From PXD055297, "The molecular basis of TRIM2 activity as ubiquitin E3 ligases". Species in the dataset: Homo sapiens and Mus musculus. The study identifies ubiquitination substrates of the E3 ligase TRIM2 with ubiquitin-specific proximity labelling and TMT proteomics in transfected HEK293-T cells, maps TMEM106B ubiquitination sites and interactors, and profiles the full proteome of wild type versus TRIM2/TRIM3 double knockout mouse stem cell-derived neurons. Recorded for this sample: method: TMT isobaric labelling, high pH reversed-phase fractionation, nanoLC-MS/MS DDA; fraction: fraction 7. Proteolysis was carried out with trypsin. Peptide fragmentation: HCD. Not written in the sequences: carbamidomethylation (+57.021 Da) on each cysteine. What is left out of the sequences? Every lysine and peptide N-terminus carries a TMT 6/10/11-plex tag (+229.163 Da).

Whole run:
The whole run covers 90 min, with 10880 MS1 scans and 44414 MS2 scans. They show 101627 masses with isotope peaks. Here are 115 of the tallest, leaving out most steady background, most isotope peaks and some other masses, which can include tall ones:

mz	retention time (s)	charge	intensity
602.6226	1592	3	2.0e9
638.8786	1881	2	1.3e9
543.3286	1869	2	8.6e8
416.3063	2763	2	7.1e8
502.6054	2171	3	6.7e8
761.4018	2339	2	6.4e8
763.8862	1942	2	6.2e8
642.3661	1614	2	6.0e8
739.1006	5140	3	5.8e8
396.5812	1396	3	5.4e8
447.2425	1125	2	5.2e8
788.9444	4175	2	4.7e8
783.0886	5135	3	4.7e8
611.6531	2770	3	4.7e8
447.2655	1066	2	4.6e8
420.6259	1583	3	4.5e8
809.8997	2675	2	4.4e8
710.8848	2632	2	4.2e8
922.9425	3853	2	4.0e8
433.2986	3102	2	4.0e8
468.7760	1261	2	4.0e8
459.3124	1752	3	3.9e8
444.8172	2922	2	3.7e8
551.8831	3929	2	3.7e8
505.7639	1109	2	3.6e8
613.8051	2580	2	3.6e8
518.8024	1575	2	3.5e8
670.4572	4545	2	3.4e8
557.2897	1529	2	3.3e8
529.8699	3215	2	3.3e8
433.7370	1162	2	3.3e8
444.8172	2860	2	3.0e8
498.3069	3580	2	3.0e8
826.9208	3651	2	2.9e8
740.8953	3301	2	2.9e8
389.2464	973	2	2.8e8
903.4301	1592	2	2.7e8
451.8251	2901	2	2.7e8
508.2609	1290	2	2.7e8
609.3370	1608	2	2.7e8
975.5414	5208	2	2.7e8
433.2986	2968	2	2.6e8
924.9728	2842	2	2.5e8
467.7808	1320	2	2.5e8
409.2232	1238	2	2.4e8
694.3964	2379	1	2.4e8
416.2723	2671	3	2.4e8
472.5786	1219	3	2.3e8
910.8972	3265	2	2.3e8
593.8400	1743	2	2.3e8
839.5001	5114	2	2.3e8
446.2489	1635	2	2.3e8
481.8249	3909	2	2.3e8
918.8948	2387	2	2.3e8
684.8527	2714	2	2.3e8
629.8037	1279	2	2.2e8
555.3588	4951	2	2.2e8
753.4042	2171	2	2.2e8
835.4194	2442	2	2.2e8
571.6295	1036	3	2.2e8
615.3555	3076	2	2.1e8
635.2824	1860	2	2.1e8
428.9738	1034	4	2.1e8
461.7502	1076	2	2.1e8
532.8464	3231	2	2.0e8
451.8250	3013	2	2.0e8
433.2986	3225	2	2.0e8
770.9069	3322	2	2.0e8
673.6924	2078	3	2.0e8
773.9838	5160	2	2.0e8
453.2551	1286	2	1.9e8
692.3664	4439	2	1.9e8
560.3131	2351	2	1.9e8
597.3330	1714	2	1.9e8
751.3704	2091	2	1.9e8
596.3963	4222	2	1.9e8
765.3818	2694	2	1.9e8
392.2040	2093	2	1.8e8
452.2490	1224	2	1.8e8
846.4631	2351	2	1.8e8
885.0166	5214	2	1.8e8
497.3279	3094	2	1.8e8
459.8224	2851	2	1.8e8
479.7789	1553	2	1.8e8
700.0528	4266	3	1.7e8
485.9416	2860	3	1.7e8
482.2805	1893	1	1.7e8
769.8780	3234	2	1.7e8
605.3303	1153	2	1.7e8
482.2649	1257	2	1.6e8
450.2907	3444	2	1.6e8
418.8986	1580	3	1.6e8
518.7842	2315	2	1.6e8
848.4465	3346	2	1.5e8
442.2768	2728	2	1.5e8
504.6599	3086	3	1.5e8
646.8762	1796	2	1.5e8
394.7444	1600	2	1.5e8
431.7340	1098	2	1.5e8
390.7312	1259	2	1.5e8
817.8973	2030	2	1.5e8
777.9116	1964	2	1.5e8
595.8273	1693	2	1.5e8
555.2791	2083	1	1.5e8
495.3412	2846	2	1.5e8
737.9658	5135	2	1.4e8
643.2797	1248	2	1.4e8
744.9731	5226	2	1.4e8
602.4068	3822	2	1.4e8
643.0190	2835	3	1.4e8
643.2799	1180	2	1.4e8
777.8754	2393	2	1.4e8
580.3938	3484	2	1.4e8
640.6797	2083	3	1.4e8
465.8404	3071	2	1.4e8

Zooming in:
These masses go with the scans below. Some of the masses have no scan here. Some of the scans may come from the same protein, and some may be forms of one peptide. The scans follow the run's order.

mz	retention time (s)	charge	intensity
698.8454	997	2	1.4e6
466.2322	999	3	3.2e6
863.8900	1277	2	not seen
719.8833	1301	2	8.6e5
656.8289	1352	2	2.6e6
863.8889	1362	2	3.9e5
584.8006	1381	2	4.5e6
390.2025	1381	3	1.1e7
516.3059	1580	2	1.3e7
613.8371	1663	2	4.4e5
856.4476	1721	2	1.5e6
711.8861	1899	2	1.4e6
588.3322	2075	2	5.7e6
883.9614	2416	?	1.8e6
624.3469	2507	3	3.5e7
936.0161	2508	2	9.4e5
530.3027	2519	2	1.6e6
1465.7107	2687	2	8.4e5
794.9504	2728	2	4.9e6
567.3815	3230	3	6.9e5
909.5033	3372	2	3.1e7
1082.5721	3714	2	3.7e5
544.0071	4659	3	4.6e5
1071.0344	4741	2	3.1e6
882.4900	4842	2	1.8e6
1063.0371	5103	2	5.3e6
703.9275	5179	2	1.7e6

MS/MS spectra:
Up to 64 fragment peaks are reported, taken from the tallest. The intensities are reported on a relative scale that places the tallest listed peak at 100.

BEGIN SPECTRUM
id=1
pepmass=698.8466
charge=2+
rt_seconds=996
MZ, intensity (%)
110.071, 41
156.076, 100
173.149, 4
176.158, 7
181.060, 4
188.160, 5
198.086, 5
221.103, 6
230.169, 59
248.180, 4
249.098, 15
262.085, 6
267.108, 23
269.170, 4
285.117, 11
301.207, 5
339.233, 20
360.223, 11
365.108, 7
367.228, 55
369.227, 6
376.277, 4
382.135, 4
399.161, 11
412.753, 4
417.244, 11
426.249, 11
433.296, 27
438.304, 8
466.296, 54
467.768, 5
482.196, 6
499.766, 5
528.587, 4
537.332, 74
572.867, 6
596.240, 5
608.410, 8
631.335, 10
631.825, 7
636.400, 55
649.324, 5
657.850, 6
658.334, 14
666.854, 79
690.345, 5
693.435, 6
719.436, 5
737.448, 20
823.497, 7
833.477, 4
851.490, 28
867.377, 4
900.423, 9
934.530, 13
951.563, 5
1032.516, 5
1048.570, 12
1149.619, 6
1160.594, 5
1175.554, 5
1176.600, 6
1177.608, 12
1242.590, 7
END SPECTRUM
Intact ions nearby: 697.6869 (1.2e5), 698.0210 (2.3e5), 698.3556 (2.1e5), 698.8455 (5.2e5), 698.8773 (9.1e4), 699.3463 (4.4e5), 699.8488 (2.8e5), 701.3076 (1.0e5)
Fragment matches:
156.076: y1
537.332: b3
230.169: cleaved tag
367.228: b1
636.400: b4
466.296: b2
110.071: imm(H)
851.490: b6
267.108: y2-18
737.448: b5
339.233: a1
934.530: b7-64
1177.608: b9-64
1048.570: b8-64
360.223: b5-18^2
426.249: b6^2
399.161: y3
285.117: y2
417.244: b6-18^2
438.304: a2
823.497: a6
369.227: b5^2
482.196: y4-64
262.085: int NM[+15.9949]
596.240: y5-64
499.766: b7^2
719.436: b5-18
382.135: y3-17
833.477: b6-18
Candidates: {"HVAVTNM[+15.9949]NEH": "99%"}
Source protein: Kinesin heavy chain isoform 5C (Kif5c, P28738) (or a close relative)

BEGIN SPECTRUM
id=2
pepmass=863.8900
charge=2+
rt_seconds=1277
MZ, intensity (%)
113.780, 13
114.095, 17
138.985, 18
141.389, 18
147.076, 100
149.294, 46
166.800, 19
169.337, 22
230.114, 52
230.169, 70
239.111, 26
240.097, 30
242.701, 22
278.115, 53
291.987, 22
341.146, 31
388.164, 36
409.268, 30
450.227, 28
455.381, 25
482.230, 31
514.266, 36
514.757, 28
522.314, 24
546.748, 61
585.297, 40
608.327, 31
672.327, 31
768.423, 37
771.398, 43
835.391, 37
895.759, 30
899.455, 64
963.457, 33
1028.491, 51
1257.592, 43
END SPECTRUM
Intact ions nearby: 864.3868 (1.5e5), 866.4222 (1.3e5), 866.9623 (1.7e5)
Fragment matches:
147.076: y1
230.169: cleaved tag
899.455: b6-64
546.748: b7^2
278.115: y2
1028.491: b7-64
1257.592: b9-64
771.398: b5-64
585.297: b3
835.391: b5
388.164: y3-18
514.266: b2
963.457: b6
482.230: b6^2
608.327: b4-64
672.327: b4
Candidates: {"M[+15.9949]HASYQETQQMQ": "99%"}
Source protein: Kinectin (Ktn1, Q61595)

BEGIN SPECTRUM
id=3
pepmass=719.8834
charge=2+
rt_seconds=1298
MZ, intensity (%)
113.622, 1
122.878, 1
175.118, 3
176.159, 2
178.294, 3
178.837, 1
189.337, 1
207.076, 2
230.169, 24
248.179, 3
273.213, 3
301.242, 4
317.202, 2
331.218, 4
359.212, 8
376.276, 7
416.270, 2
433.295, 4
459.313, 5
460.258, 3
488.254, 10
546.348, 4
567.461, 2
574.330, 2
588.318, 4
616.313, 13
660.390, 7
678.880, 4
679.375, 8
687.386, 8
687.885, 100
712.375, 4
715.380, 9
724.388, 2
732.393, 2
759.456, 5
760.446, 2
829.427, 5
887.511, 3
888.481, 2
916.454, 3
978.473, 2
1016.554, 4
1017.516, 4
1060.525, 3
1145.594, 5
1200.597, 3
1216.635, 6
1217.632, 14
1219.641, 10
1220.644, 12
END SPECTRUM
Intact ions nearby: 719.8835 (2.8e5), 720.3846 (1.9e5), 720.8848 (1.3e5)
Fragment matches:
687.885: parent-64^2
230.169: cleaved tag
616.313: b3
488.254: b2
715.380: b4
359.212: b1
687.386: a4
660.390: y4-64
376.276: y1
459.313: y2-64
829.427: b5
759.456: y5-64
588.318: a3
331.218: a1
1016.554: y7-64
546.348: y3-64
916.454: b6
887.511: y6-64
460.258: a2
724.388: y4
Candidates: {"EEQVNSM[+15.9949]K": "99%"}
Source protein: Kinectin (Ktn1, Q61595)

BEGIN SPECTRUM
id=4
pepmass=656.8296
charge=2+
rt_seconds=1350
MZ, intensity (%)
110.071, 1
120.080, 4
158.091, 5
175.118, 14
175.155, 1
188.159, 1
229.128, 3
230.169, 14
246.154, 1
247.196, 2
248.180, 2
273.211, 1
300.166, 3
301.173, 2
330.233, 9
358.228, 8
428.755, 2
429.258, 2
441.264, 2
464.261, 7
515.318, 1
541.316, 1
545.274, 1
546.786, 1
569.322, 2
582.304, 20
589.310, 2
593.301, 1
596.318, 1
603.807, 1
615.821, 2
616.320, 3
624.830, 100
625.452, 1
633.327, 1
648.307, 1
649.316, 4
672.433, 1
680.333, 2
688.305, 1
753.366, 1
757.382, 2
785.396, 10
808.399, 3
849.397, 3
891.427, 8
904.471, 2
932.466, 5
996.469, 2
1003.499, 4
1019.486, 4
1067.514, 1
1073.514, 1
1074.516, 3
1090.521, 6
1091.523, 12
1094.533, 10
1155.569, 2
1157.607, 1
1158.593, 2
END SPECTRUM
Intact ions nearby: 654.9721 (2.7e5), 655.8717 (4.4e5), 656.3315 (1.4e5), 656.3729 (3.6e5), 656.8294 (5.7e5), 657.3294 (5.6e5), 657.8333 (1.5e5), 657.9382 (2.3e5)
Fragment matches:
624.830: parent-64^2
230.169: cleaved tag
175.118: y1
785.396: b5-64
330.233: a1
358.228: b1
891.427: y8-64
464.261: y4
932.466: b6-64
158.091: y1-17
120.080: imm(F)
1003.499: b7-64
849.397: b5
229.128: y2-17
808.399: y7
300.166: y3-17
569.322: b3-64
441.264: b2-64
996.469: b6
680.333: y6
246.154: y2
648.307: parent-17^2
1067.514: b7
633.327: b3
593.301: y5
Candidates: {"QM[+15.9949]QSEFAAR": "99%"}
Source protein: Golgin subfamily A member 5 (Golga5, Q9QYE6)

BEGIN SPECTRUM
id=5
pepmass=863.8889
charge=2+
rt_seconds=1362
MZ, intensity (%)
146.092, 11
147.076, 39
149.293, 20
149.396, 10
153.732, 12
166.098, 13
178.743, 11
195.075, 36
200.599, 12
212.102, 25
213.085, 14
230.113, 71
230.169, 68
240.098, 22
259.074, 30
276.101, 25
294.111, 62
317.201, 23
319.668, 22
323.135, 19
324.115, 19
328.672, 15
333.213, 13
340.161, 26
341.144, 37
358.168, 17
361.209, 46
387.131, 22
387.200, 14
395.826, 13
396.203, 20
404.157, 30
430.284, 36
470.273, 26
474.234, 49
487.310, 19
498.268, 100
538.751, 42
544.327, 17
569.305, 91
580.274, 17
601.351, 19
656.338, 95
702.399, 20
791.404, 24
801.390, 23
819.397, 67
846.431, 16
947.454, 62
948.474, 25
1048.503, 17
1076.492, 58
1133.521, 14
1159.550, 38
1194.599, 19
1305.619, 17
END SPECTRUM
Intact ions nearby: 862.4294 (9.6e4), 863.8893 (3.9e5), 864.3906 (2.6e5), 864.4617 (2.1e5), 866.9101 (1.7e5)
Fragment matches:
498.268: b2
656.338: b4
569.305: b3
230.113: y2-64
230.169: cleaved tag
819.397: b5
294.111: y2
947.454: b6
1076.492: b7
474.234: b6^2
361.209: b1
538.751: b7^2
147.076: y1
1159.550: b8-18
404.157: y3-18
470.273: a2
276.101: y2-18
791.404: a5
801.390: b5-18
1305.619: b9
1048.503: a7
358.168: y3-64
580.274: b8-18^2
333.213: a1
Candidates: {"MHASYQETQQM[+15.9949]Q": "99%"}
Source protein: Kinectin (Ktn1, Q61595)

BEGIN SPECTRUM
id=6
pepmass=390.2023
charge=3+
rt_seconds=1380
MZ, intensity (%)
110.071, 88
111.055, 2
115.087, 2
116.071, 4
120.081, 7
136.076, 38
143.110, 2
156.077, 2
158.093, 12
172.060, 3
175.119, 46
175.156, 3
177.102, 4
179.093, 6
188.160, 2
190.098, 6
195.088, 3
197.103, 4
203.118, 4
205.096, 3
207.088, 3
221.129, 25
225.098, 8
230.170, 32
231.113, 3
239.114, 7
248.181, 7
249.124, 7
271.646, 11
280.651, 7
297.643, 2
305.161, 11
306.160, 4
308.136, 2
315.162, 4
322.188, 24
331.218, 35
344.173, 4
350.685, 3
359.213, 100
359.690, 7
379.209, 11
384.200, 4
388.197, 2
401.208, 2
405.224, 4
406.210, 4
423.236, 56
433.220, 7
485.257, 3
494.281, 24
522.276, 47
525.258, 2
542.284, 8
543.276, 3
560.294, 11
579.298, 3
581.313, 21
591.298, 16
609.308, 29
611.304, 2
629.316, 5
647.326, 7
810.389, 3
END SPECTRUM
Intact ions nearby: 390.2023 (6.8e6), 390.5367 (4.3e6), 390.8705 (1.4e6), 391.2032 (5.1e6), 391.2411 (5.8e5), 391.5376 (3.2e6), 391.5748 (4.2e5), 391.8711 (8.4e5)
Fragment matches:
359.213: b1
110.071: imm(H)
423.236: y3
522.276: b2
175.119: y1
136.076: imm(Y)
331.218: a1
230.170: cleaved tag
609.308: b3
221.129: int TF-28
494.281: a2
322.188: y2
581.313: a3
591.298: b3-18
158.093: y1-17
271.646: y4-18^2
560.294: y4
305.161: y2-17
225.098: int SH
542.284: y4-18
280.651: y4^2
120.081: imm(F)
239.114: int HT
249.124: int TF
647.326: y5
629.316: y5-18
315.162: y5-18^2
406.210: y3-17
405.224: y3-18
384.200: parent-18^3
197.103: int SH-28
203.118: y3-18^2
207.088: int SH-18
810.389: y6
231.113: int TF-18
Candidates: {"EYSHTFR": "99%"}
Source protein: Small ribosomal subunit protein mS39 (Ptcd3, Q14C51)

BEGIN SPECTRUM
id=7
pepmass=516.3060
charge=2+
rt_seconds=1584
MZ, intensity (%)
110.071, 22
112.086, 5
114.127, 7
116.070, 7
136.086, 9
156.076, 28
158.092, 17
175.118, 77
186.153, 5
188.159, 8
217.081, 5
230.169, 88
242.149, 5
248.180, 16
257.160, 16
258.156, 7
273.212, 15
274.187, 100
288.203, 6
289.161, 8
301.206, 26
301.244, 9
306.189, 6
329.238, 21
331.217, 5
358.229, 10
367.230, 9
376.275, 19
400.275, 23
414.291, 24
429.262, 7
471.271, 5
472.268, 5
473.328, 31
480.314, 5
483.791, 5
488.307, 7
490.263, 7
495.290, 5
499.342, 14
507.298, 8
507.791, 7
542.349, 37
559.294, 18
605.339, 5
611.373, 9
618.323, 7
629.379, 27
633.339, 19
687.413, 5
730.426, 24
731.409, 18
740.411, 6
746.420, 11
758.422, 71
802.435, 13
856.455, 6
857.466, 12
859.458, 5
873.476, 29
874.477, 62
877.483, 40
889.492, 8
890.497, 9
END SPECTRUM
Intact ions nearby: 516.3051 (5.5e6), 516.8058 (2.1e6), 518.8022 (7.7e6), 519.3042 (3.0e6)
Fragment matches:
274.187: y2
230.169: cleaved tag
175.118: y1
758.422: b5
542.349: b3
629.379: b4
301.206: b1
414.291: b2
730.426: a5
731.409: y6
158.092: y1-17
257.160: y2-17
273.212: a1
611.373: b4-18
507.298: parent-18^2
490.263: y4
618.323: y5
507.791: parent-17^2
740.411: b5-18
217.081: int SE
112.086: imm(R-17)
242.149: int LQ
Candidates: {"ALQSEVR": "98%"}
Source protein: Kinectin (Ktn1, Q61595)

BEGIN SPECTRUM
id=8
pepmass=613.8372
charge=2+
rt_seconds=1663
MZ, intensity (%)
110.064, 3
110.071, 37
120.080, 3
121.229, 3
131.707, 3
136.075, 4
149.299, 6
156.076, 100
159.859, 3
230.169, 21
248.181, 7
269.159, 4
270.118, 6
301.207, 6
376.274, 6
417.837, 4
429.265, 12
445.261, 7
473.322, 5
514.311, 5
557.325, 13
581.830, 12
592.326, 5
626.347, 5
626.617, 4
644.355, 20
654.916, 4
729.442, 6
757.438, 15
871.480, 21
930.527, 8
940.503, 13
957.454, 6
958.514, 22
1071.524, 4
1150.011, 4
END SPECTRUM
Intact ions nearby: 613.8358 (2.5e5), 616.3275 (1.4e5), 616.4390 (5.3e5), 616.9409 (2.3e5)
Fragment matches:
156.076: y1
110.071: imm(H)
958.514: b7
230.169: cleaved tag
871.480: b6
644.355: b4
757.438: b5
557.325: b3
940.503: b7-18
429.265: b2
729.442: a5
301.207: b1
626.347: b4-18
269.159: y2
Candidates: {"AQQSLNSIH": "99%"}
Source protein: Kinectin (Ktn1, Q61595)

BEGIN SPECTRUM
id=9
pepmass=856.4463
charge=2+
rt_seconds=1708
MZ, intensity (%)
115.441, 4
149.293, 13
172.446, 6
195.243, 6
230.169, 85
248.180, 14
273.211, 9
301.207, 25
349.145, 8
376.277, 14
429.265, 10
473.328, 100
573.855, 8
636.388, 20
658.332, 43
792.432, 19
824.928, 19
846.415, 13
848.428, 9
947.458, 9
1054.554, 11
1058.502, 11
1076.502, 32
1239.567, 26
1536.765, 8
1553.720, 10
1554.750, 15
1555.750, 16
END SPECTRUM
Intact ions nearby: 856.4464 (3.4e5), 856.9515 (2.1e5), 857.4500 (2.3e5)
Fragment matches:
473.328: y2
230.169: cleaved tag
658.332: b4
1076.502: b8
1239.567: b9
301.207: b1
636.388: y3
376.277: y1
846.415: b6
1058.502: b8-18
1054.554: y7
429.265: b2
947.458: b7
273.211: a1
Candidates: {"AQNDSTTEYPK": "99%"}
Source protein: UDP-N-acetylglucosamine transferase subunit ALG14 (Alg14, Q9D081)

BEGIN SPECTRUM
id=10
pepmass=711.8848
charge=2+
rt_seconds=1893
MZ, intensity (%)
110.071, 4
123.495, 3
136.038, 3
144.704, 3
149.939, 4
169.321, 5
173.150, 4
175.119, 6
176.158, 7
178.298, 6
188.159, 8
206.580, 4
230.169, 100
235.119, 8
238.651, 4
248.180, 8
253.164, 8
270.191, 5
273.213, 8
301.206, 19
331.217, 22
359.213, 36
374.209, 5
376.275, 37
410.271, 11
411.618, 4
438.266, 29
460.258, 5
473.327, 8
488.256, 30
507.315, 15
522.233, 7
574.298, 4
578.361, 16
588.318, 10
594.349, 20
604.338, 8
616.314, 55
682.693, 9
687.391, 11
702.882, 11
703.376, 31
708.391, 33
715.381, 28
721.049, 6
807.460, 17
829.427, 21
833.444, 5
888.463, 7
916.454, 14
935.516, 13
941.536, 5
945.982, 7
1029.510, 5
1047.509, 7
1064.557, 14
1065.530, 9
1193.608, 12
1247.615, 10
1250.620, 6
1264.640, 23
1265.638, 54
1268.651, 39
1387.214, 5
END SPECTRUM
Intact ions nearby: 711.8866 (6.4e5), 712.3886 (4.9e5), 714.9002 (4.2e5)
Relative to scan 3, the neutral mass is about 16.00 Da lighter. Shared peaks include that scan's b1, b2, b3, b4, b5, b6 and y1. Shifted by that mass: that scan's y4 to 708.391.
Fragment matches:
230.169: cleaved tag
616.314: b3
376.275: y1
359.213: b1
708.391: y4
703.376: parent-17^2
488.256: b2
715.381: b4
331.217: a1
829.427: b5
594.349: y3
807.460: y5
507.315: y2
916.454: b6
1064.557: y7
935.516: y6
702.882: parent-18^2
687.391: a4
588.318: a3
888.463: a6
460.258: a2
Candidates: {"EEQVNSMK": "99%"}
Source protein: Kinectin (Ktn1, Q61595)

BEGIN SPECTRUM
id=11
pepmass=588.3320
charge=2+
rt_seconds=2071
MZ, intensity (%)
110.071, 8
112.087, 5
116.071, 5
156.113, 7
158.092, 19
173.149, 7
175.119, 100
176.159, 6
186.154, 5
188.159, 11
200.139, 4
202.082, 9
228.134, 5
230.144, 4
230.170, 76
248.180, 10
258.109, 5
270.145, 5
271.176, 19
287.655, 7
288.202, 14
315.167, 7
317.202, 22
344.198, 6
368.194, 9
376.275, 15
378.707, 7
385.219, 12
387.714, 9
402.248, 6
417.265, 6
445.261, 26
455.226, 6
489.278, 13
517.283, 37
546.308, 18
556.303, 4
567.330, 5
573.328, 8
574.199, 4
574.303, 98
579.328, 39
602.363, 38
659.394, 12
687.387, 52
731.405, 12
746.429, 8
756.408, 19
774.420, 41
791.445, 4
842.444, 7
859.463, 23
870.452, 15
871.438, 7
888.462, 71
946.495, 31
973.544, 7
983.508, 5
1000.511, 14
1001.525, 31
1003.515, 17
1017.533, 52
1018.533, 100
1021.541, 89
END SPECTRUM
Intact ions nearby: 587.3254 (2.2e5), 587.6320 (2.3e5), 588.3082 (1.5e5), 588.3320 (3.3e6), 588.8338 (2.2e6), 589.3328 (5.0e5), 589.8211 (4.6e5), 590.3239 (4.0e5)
Fragment matches:
175.119: y1
574.303: b3
230.170: cleaved tag
888.462: b6
687.387: b4
774.420: b5
579.328: parent-18^2
602.363: y5
445.261: b2
859.463: y7
317.202: b1
756.408: b5-18
158.092: y1-17
271.176: y2-17
546.308: a3
870.452: b6-18
288.202: y2
489.278: y4
731.405: y6
385.219: y3-17
659.394: a4
202.082: int SN
746.429: a5
842.444: y7-17
315.167: int LSN
871.438: b6-17
402.248: y3
417.265: a2
112.087: imm(R-17)
258.109: int QE
228.134: int NL
200.139: int NL-28
Candidates: {"SQELSNLR": "99%"}
Source protein: Golgin subfamily A member 5 (Golga5, Q9QYE6)

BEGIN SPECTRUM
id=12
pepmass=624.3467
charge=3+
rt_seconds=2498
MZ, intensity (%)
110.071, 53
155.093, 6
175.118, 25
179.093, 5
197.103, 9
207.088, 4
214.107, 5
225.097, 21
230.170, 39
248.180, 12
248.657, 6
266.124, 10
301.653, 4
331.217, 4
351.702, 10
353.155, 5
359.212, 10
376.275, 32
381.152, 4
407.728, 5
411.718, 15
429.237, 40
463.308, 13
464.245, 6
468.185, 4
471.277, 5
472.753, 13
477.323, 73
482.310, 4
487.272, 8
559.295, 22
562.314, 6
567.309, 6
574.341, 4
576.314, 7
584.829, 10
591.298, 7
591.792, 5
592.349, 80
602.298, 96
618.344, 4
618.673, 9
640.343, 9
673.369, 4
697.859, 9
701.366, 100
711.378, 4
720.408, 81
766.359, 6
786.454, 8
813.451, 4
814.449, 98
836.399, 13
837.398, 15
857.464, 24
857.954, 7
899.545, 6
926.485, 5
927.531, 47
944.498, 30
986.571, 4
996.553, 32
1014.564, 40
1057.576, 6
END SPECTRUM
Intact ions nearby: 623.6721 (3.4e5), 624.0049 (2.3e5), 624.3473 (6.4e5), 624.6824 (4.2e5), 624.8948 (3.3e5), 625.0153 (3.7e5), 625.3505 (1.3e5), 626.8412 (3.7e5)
Fragment matches:
701.366: b4
814.449: b5
602.298: b3
720.408: y4
592.349: y3
477.323: y2
110.071: imm(H)
927.531: b6
429.237: y5^2
1014.564: b7
230.170: cleaved tag
996.553: b7-18
376.275: y1
944.498: y6
857.464: y5
225.097: int SH
472.753: y6^2
266.124: int HQ
351.702: y4-18^2
359.212: b1
640.343: b9^2
197.103: int SH-28
618.673: parent-17^3
697.859: b10^2
786.454: a5
487.272: b2
576.314: b8^2
567.309: b8-18^2
899.545: a6
1057.576: y7
353.155: int SHQ
926.485: y6-18
618.344: parent-18^3
381.152: int HQD
986.571: a7
207.088: int SH-18
468.185: int SHQD
574.341: y3-18
673.369: a4
331.217: a1
Candidates: {"EQDVLLSHQDTK": "99%"}
Source protein: Kinectin (Ktn1, Q61595)

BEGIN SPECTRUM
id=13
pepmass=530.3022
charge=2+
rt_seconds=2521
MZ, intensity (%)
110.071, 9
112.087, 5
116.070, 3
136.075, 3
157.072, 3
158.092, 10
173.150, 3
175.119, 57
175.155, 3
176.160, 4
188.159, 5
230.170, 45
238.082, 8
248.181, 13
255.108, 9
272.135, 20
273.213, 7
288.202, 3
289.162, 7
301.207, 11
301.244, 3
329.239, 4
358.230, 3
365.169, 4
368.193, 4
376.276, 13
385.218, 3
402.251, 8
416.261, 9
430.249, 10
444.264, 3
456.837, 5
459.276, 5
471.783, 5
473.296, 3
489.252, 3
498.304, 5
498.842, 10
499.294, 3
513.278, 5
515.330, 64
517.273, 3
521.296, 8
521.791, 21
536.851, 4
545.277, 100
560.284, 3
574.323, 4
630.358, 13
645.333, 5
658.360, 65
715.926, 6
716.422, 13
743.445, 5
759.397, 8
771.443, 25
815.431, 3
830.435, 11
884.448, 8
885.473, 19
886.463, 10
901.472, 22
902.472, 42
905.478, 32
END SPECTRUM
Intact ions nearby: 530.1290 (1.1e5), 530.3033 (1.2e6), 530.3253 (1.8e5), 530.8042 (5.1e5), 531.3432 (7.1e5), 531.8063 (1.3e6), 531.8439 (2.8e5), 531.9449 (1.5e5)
Fragment matches:
545.277: b3
658.360: b4
515.330: y4
175.119: y1
230.170: cleaved tag
771.443: b5
521.791: parent-17^2
272.135: y2-17
630.358: y5
301.207: b1
158.092: y1-17
430.249: b2
521.296: parent-18^2
759.397: y6
289.162: y2
273.213: a1
112.087: imm(R-17)
498.304: y4-17
743.445: a5
385.218: y3-17
Candidates: {"AEDLLNR": "99%"}
Source protein: Golgin subfamily A member 5 (Golga5, Q9QYE6)

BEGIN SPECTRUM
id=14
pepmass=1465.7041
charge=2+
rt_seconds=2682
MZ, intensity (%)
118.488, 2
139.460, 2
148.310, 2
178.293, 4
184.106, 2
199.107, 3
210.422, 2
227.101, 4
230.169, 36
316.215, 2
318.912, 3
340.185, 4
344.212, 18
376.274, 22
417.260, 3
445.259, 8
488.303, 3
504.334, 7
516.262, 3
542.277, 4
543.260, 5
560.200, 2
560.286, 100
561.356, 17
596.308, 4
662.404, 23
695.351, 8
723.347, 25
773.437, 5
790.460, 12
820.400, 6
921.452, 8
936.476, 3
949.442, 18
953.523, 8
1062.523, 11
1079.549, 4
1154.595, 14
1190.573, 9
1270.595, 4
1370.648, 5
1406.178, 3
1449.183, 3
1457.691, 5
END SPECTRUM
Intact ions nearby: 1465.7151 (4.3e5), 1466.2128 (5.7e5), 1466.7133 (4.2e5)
Fragment matches:
560.286: b3
230.169: cleaved tag
723.347: b4
662.404: y4
376.274: y1
344.212: b1
949.442: b6
561.356: y3
1154.595: y8
790.460: y5
1062.523: b7
1190.573: b8
953.523: y6
445.259: b2
921.452: a6
695.351: a4
504.334: y2
820.400: b5
543.260: b3-17
773.437: y5-17
340.185: int PEL
227.101: int PE
542.277: b3-18
199.107: int PE-28
417.260: a2
316.215: a1
Candidates: {"NTDYPELQQQNTDSNYQTGQK": "99%"}
Source protein: Golgin subfamily A member 5 (Golga5, Q9QYE6)

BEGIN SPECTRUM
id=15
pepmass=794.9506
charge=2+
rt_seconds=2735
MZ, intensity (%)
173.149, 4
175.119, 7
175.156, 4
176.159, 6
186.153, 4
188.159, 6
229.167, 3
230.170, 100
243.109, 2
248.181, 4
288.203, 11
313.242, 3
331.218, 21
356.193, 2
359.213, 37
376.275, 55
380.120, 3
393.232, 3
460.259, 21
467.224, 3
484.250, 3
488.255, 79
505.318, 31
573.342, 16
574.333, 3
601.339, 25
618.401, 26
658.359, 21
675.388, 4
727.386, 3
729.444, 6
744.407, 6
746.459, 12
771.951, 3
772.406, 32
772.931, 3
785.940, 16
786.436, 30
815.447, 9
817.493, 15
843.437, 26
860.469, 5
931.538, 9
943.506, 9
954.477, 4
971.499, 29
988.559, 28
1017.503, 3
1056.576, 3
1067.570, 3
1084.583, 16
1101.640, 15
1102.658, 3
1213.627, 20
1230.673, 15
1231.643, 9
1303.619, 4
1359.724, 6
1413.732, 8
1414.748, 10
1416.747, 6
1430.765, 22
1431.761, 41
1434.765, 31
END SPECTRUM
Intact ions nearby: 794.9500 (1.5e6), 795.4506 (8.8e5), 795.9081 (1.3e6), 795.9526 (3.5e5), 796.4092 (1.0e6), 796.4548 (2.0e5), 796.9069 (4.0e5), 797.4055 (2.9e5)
Fragment matches:
230.170: cleaved tag
488.255: b2
376.275: y1
359.213: b1
772.406: b5
505.318: y2
786.436: parent-17^2
971.499: b7
988.559: y7
843.437: b6
618.401: y3
601.339: b3
331.218: a1
658.359: b4
460.259: a2
1213.627: b9
1084.583: b8
573.342: a3
785.940: parent-18^2
817.493: y5
1101.640: y8
746.459: y4
943.506: a7
815.447: a6
931.538: y6
744.407: a5
954.477: b7-17
356.193: int IGNA
243.109: int GNA
Candidates: {"EEIGNAQLEK": "99%"}
Source protein: Kinectin (Ktn1, Q61595)

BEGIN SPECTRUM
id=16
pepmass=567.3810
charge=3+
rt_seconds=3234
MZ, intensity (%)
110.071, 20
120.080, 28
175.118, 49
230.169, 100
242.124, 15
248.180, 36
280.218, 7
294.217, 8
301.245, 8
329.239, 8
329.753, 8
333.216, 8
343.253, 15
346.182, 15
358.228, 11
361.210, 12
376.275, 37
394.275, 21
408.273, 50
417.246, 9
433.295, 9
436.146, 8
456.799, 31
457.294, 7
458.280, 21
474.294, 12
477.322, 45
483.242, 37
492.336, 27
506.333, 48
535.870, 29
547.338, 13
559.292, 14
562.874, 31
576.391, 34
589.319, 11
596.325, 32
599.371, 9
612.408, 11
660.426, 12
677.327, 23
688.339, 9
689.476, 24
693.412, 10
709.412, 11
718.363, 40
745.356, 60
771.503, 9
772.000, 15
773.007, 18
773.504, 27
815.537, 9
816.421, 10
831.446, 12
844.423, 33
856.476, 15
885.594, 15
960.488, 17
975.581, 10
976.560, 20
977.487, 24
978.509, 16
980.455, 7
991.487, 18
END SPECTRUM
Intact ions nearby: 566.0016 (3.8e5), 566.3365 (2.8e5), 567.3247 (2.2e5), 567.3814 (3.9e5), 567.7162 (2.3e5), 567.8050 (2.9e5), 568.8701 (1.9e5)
Fragment matches:
230.169: cleaved tag
408.273: b3^2
506.333: b5^2
477.322: y2
376.275: y1
576.391: y3
562.874: b6^2
456.799: b4^2
689.476: y4
885.594: y6
612.408: b7^2
815.537: b3
294.217: b1^2
Candidates: {"KVEPVLVTK": "99%"}
Source protein: Kinectin (Ktn1, Q61595)
Probable co-eluting peptide: LDMEIER, charge 2, m/z 567.80; its peaks: y1 175.118, y3 417.246, b2 458.280, b3 589.319, y5 677.327, b4 718.363, b5 831.446, b6 960.488

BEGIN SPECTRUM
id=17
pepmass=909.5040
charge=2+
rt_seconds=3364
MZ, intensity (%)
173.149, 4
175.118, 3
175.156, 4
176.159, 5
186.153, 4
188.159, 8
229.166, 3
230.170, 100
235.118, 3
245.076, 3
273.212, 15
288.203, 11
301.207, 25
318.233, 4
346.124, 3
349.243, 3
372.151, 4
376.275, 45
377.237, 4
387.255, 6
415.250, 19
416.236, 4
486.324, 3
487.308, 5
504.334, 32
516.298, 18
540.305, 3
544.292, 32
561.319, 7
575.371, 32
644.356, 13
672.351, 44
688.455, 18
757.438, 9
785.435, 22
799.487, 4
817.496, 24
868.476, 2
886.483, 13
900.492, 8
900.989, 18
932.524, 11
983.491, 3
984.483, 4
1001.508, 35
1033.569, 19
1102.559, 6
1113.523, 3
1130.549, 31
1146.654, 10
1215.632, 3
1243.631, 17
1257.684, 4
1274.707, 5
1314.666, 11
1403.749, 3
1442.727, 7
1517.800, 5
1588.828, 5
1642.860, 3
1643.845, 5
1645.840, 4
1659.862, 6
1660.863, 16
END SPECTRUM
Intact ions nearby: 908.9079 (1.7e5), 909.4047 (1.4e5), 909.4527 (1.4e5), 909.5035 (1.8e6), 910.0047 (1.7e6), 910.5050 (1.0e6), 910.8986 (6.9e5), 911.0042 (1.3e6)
Fragment matches:
230.170: cleaved tag
376.275: y1
672.351: b4
1001.508: b7
544.292: b3
575.371: y3
504.334: y2
1130.549: b8
301.207: b1
817.496: y5
785.435: b5
415.250: b2
1033.569: y7
900.989: parent-17^2
516.298: a3
688.455: y4
1243.631: b9
273.212: a1
644.356: a4
886.483: b6
1314.666: b10
932.524: y6
1146.654: y8
757.438: a5
900.492: parent-18^2
1442.727: b11
387.255: a2
1102.559: a8
487.308: y2-17
1274.707: y9
1517.800: y11
799.487: y5-18
1257.684: y9-17
984.483: b7-17
372.151: int NEQ
983.491: b7-18
1403.749: y10
1113.523: b8-17
1215.632: a9
346.124: int TDE
486.324: y2-18
245.076: int DE
868.476: b6-18
Candidates: {"ANEQLTDELAQK": "99%"}
Source protein: Kinesin heavy chain isoform 5C (Kif5c, P28738)

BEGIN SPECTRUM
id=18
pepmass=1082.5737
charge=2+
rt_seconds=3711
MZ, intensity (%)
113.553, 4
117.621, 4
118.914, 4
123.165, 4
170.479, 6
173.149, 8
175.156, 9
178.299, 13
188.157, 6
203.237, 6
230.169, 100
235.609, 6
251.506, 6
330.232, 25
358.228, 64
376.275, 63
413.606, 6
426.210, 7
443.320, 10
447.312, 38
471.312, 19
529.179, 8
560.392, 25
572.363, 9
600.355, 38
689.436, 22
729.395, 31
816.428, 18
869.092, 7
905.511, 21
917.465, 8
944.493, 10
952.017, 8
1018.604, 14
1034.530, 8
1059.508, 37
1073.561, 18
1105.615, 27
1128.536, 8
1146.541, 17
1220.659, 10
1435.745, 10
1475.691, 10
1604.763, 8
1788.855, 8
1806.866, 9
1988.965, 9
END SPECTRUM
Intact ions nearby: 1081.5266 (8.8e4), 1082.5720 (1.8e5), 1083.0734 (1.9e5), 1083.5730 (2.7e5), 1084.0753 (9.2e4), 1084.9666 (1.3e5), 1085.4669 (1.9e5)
Fragment matches:
230.169: cleaved tag
358.228: b1
376.275: y1
600.355: b3
447.312: y2
1059.508: b7
729.395: b4
1105.615: y8
560.392: y3
330.232: a1
689.436: y4
905.511: y6
471.312: b2
1073.561: parent-18^2
816.428: b5
1146.541: b8
1018.604: y7
1435.745: y11
1475.691: b11
443.320: a2
944.493: b6
1220.659: y9
572.363: a3
1788.855: b14
1604.763: b12
1128.536: b8-18
Candidates: {"QLEESQDSLSEELAK": "99%"}
Source protein: Kinesin heavy chain isoform 5C (Kif5c, P28738)

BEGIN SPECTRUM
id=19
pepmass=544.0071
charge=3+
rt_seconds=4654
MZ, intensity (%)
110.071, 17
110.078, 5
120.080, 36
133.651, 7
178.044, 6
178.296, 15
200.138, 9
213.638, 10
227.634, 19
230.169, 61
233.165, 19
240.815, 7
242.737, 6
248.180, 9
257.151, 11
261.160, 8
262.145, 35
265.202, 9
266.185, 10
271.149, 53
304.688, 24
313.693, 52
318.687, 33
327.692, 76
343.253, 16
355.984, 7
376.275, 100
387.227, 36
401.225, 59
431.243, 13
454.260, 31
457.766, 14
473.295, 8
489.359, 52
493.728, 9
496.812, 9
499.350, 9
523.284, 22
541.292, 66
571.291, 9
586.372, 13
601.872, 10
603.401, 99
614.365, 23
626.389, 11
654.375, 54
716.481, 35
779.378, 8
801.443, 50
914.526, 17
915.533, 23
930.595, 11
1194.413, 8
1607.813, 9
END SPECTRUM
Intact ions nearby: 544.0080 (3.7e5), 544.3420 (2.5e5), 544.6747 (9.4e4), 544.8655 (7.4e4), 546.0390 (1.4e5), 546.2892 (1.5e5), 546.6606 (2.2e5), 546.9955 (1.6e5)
Fragment matches:
376.275: y1
603.401: y3
327.692: b4^2
541.292: b3
230.169: cleaved tag
401.225: b5^2
654.375: b4
271.149: b3^2
489.359: y2
801.443: b5
120.080: imm(F)
716.481: y4
262.145: b3-18^2
318.687: b4-18^2
454.260: b2
523.284: b3-18
227.634: b2^2
233.165: int IF-28
110.071: imm(H)
914.526: b6
457.766: b6^2
586.372: y3-17
261.160: int IF
Candidates: {"SHSIFLINIK": "99%"}
Source protein: Kinesin heavy chain isoform 5C (Kif5c, P28738) (or a close relative)

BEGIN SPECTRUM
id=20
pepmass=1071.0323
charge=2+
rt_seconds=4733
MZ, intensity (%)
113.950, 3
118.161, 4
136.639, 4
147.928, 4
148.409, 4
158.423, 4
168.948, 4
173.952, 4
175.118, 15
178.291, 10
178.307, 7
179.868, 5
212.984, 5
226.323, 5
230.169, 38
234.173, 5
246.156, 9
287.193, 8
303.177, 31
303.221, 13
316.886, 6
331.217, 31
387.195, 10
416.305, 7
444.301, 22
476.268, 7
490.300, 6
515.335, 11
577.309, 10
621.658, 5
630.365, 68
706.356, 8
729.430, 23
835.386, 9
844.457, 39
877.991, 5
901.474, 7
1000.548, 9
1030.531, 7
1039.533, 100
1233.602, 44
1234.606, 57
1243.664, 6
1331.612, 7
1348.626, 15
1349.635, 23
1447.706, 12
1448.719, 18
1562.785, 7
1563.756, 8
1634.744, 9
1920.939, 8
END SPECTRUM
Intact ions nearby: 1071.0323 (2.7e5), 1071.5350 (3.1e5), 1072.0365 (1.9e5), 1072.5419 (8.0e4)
Fragment matches:
630.365: b4
1234.606: y11-64 iso1
1233.602: y11-64
844.457: b6
230.169: cleaved tag
331.217: b1
1349.635: y12-64 iso1
729.430: b5
444.301: b2
1448.719: y13-64 iso1
1348.626: y12-64
175.118: y1
303.221: a1
1447.706: y13-64
515.335: b3
577.309: y5-64
1000.548: b8
835.386: y7-64
246.156: y2
901.474: b7
416.305: a2
Candidates: {"TLADVN[+0.9840]GVIEEEFTM[+15.9949]AR": "99%"}
Source protein: Kinesin heavy chain isoform 5C (Kif5c, P28738)

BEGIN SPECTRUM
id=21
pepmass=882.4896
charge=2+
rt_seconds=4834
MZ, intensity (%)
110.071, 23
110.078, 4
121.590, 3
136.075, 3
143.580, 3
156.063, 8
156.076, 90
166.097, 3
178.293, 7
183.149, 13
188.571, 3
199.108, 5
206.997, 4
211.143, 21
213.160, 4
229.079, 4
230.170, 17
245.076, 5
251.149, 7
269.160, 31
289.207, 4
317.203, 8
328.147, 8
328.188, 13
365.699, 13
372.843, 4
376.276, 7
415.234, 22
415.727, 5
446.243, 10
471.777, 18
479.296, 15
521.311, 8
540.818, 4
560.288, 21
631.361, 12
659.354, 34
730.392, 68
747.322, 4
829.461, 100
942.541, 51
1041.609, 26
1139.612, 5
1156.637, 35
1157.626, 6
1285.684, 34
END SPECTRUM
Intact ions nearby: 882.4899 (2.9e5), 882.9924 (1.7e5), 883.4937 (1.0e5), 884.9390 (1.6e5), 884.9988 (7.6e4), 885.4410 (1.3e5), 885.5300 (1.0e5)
Fragment matches:
829.461: b6
156.076: y1
730.392: b5
942.541: b7
1156.637: b9
659.354: b4
1285.684: b10
269.160: y2
1041.609: b8
110.071: imm(H)
211.143: int PL
560.288: b3
230.170: cleaved tag
479.296: y4
183.149: int PL-28
328.188: int LVD
631.361: a4
446.243: b2
317.203: b1
251.149: y2-18
1139.612: b9-17
245.076: int DE
213.160: int VL
289.207: a1
Candidates: {"SENVAVLVDEPLIH": "99%"}
Source protein: Kinectin (Ktn1, Q61595)

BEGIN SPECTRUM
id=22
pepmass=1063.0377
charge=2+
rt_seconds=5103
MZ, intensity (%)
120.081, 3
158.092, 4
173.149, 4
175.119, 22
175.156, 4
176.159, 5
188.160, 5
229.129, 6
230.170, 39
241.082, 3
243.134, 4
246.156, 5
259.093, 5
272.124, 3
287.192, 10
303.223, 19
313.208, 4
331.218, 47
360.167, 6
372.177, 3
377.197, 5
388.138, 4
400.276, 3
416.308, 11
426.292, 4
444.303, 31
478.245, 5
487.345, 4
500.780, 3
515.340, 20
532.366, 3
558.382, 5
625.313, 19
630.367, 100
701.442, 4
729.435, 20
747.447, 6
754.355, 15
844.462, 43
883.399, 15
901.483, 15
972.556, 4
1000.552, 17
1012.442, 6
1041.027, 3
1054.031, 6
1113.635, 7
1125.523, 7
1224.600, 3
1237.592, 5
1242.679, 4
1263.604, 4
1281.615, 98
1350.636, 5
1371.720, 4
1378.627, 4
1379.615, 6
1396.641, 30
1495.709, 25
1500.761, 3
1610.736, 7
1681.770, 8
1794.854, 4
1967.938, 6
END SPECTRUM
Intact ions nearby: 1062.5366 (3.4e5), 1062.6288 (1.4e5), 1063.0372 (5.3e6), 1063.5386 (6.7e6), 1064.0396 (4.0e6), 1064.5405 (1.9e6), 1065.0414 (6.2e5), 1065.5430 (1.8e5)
Relative to scan 20, this peptide measures about 15.99 Da lighter. Shared peaks include scan 20's b3, b4, b5, b6, b7, b8, y1 and y2.
Fragment matches:
630.367: b4
1281.615: y11
331.218: b1
844.462: b6
230.170: cleaved tag
444.303: b2
1396.641: y12
1495.709: y13
175.119: y1
729.435: b5
515.340: b3
625.313: y5
303.223: a1
1000.552: b8
754.355: y6
883.399: y7
901.483: b7
416.308: a2
1681.770: y15
1113.635: b9
1125.523: y9
1610.736: y14
1379.615: y12-17
1012.442: y8
229.129: y2-17
360.167: y3-17
1054.031: parent-18^2
377.197: y3
259.093: int EE
478.245: y4
246.156: y2
1794.854: y16
243.134: int IE
1242.679: b10
1378.627: y12-18
972.556: a8
1263.604: y11-18
701.442: a5
487.345: a3
426.292: b2-18
388.138: int EEE
1371.720: b11
158.092: y1-17
1224.600: y10
272.124: int VN[+0.9840]G
372.177: int IEE
1500.761: b12
241.082: int EE-18
120.081: imm(F)
Candidates: {"TLADVN[+0.9840]GVIEEEFTMAR": "99%"}
Source protein: Kinesin heavy chain isoform 5C (Kif5c, P28738)

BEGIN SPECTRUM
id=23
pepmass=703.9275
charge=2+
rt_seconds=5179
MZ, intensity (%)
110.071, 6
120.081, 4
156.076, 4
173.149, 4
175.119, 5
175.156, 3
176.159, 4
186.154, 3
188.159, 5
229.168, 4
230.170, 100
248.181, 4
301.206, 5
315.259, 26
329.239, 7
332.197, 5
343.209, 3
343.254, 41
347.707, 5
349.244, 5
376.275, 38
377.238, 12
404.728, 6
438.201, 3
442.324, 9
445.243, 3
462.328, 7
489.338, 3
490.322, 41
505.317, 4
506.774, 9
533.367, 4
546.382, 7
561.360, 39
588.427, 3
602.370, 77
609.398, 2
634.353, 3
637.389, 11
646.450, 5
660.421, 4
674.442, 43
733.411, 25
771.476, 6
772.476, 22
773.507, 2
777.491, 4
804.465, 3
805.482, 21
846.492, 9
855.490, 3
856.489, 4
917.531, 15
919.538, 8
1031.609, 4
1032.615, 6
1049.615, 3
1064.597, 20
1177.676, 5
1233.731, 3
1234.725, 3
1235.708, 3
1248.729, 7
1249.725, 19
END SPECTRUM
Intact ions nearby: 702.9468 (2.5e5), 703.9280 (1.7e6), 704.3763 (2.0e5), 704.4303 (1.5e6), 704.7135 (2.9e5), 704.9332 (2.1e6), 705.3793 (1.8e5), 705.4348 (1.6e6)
Fragment matches:
230.170: cleaved tag
602.370: y3
674.442: b4
343.254: b1
490.322: b2
561.360: b3
376.275: y1
315.259: a1
733.411: y4
805.482: b5
1064.597: y7
917.531: y6
846.492: y5
462.328: a2
646.450: a4
332.197: int FAL
120.081: imm(F)
505.317: y2
533.367: a3
777.491: a5
Candidates: {"IFALMPEK": "99%"}
Source protein: Small ribosomal subunit protein mS39 (Ptcd3, Q14C51)

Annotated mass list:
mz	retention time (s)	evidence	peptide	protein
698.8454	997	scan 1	HVAVTNM[+15.9949]NEH	Kif5c (or a close relative)
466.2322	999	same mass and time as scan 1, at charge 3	HVAVTNM[+15.9949]NEH	Kif5c (or a close relative)
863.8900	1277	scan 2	M[+15.9949]HASYQETQQMQ	Ktn1
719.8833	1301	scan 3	EEQVNSM[+15.9949]K	Ktn1
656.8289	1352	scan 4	QM[+15.9949]QSEFAAR	Golga5
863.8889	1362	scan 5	MHASYQETQQM[+15.9949]Q	Ktn1
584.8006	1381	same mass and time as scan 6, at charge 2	EYSHTFR	Ptcd3
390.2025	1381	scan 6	EYSHTFR	Ptcd3
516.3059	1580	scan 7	ALQSEVR	Ktn1
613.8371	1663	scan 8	AQQSLNSIH	Ktn1
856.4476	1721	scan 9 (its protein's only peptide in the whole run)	AQNDSTTEYPK	Alg14 (rests on one peptide)
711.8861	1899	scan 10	EEQVNSMK	Ktn1
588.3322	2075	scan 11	SQELSNLR	Golga5
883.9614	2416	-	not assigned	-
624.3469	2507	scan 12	EQDVLLSHQDTK	Ktn1
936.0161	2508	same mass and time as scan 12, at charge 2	EQDVLLSHQDTK	Ktn1
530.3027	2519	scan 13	AEDLLNR	Golga5
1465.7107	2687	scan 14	NTDYPELQQQNTDSNYQTGQK	Golga5
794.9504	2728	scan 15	EEIGNAQLEK	Ktn1
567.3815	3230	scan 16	KVEPVLVTK	Ktn1
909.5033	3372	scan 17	ANEQLTDELAQK	Kif5c
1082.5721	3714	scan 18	QLEESQDSLSEELAK	Kif5c
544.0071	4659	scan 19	SHSIFLINIK	Kif5c (or a close relative)
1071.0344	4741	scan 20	TLADVN[+0.9840]GVIEEEFTM[+15.9949]AR	Kif5c
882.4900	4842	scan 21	SENVAVLVDEPLIH	Ktn1
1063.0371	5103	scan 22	TLADVN[+0.9840]GVIEEEFTMAR	Kif5c
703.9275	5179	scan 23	IFALMPEK	Ptcd3

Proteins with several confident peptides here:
- Scans 1, 17, 18, 19, 20 and 22: 5 peptides of Kinesin heavy chain isoform 5C (Kif5c, P28738). These scans cover residues 192-201, 205-214, 510-521, 571-587 and 655-669 of its 956 residues. 2 of the peptides could also come from a close relative.
- Scans 2, 3, 5, 7, 8, 10, 12, 15, 16 and 21: 8 peptides of Kinectin (Ktn1, Q61595). These scans cover residues 142-150, 192-203, 220-233, 397-408, 712-718, 846-855, 876-883 and 1262-1270 of its 1327 residues.
- Scans 4, 11, 13 and 14: 4 peptides of Golgin subfamily A member 5 (Golga5, Q9QYE6). These scans cover residues 11-17, 39-59, 219-226 and 368-376 of its 729 residues.
- Scans 6 and 23: 2 peptides of Small ribosomal subunit protein mS39 (Ptcd3, Q14C51). These scans cover residues 246-253 and 518-524 of its 685 residues.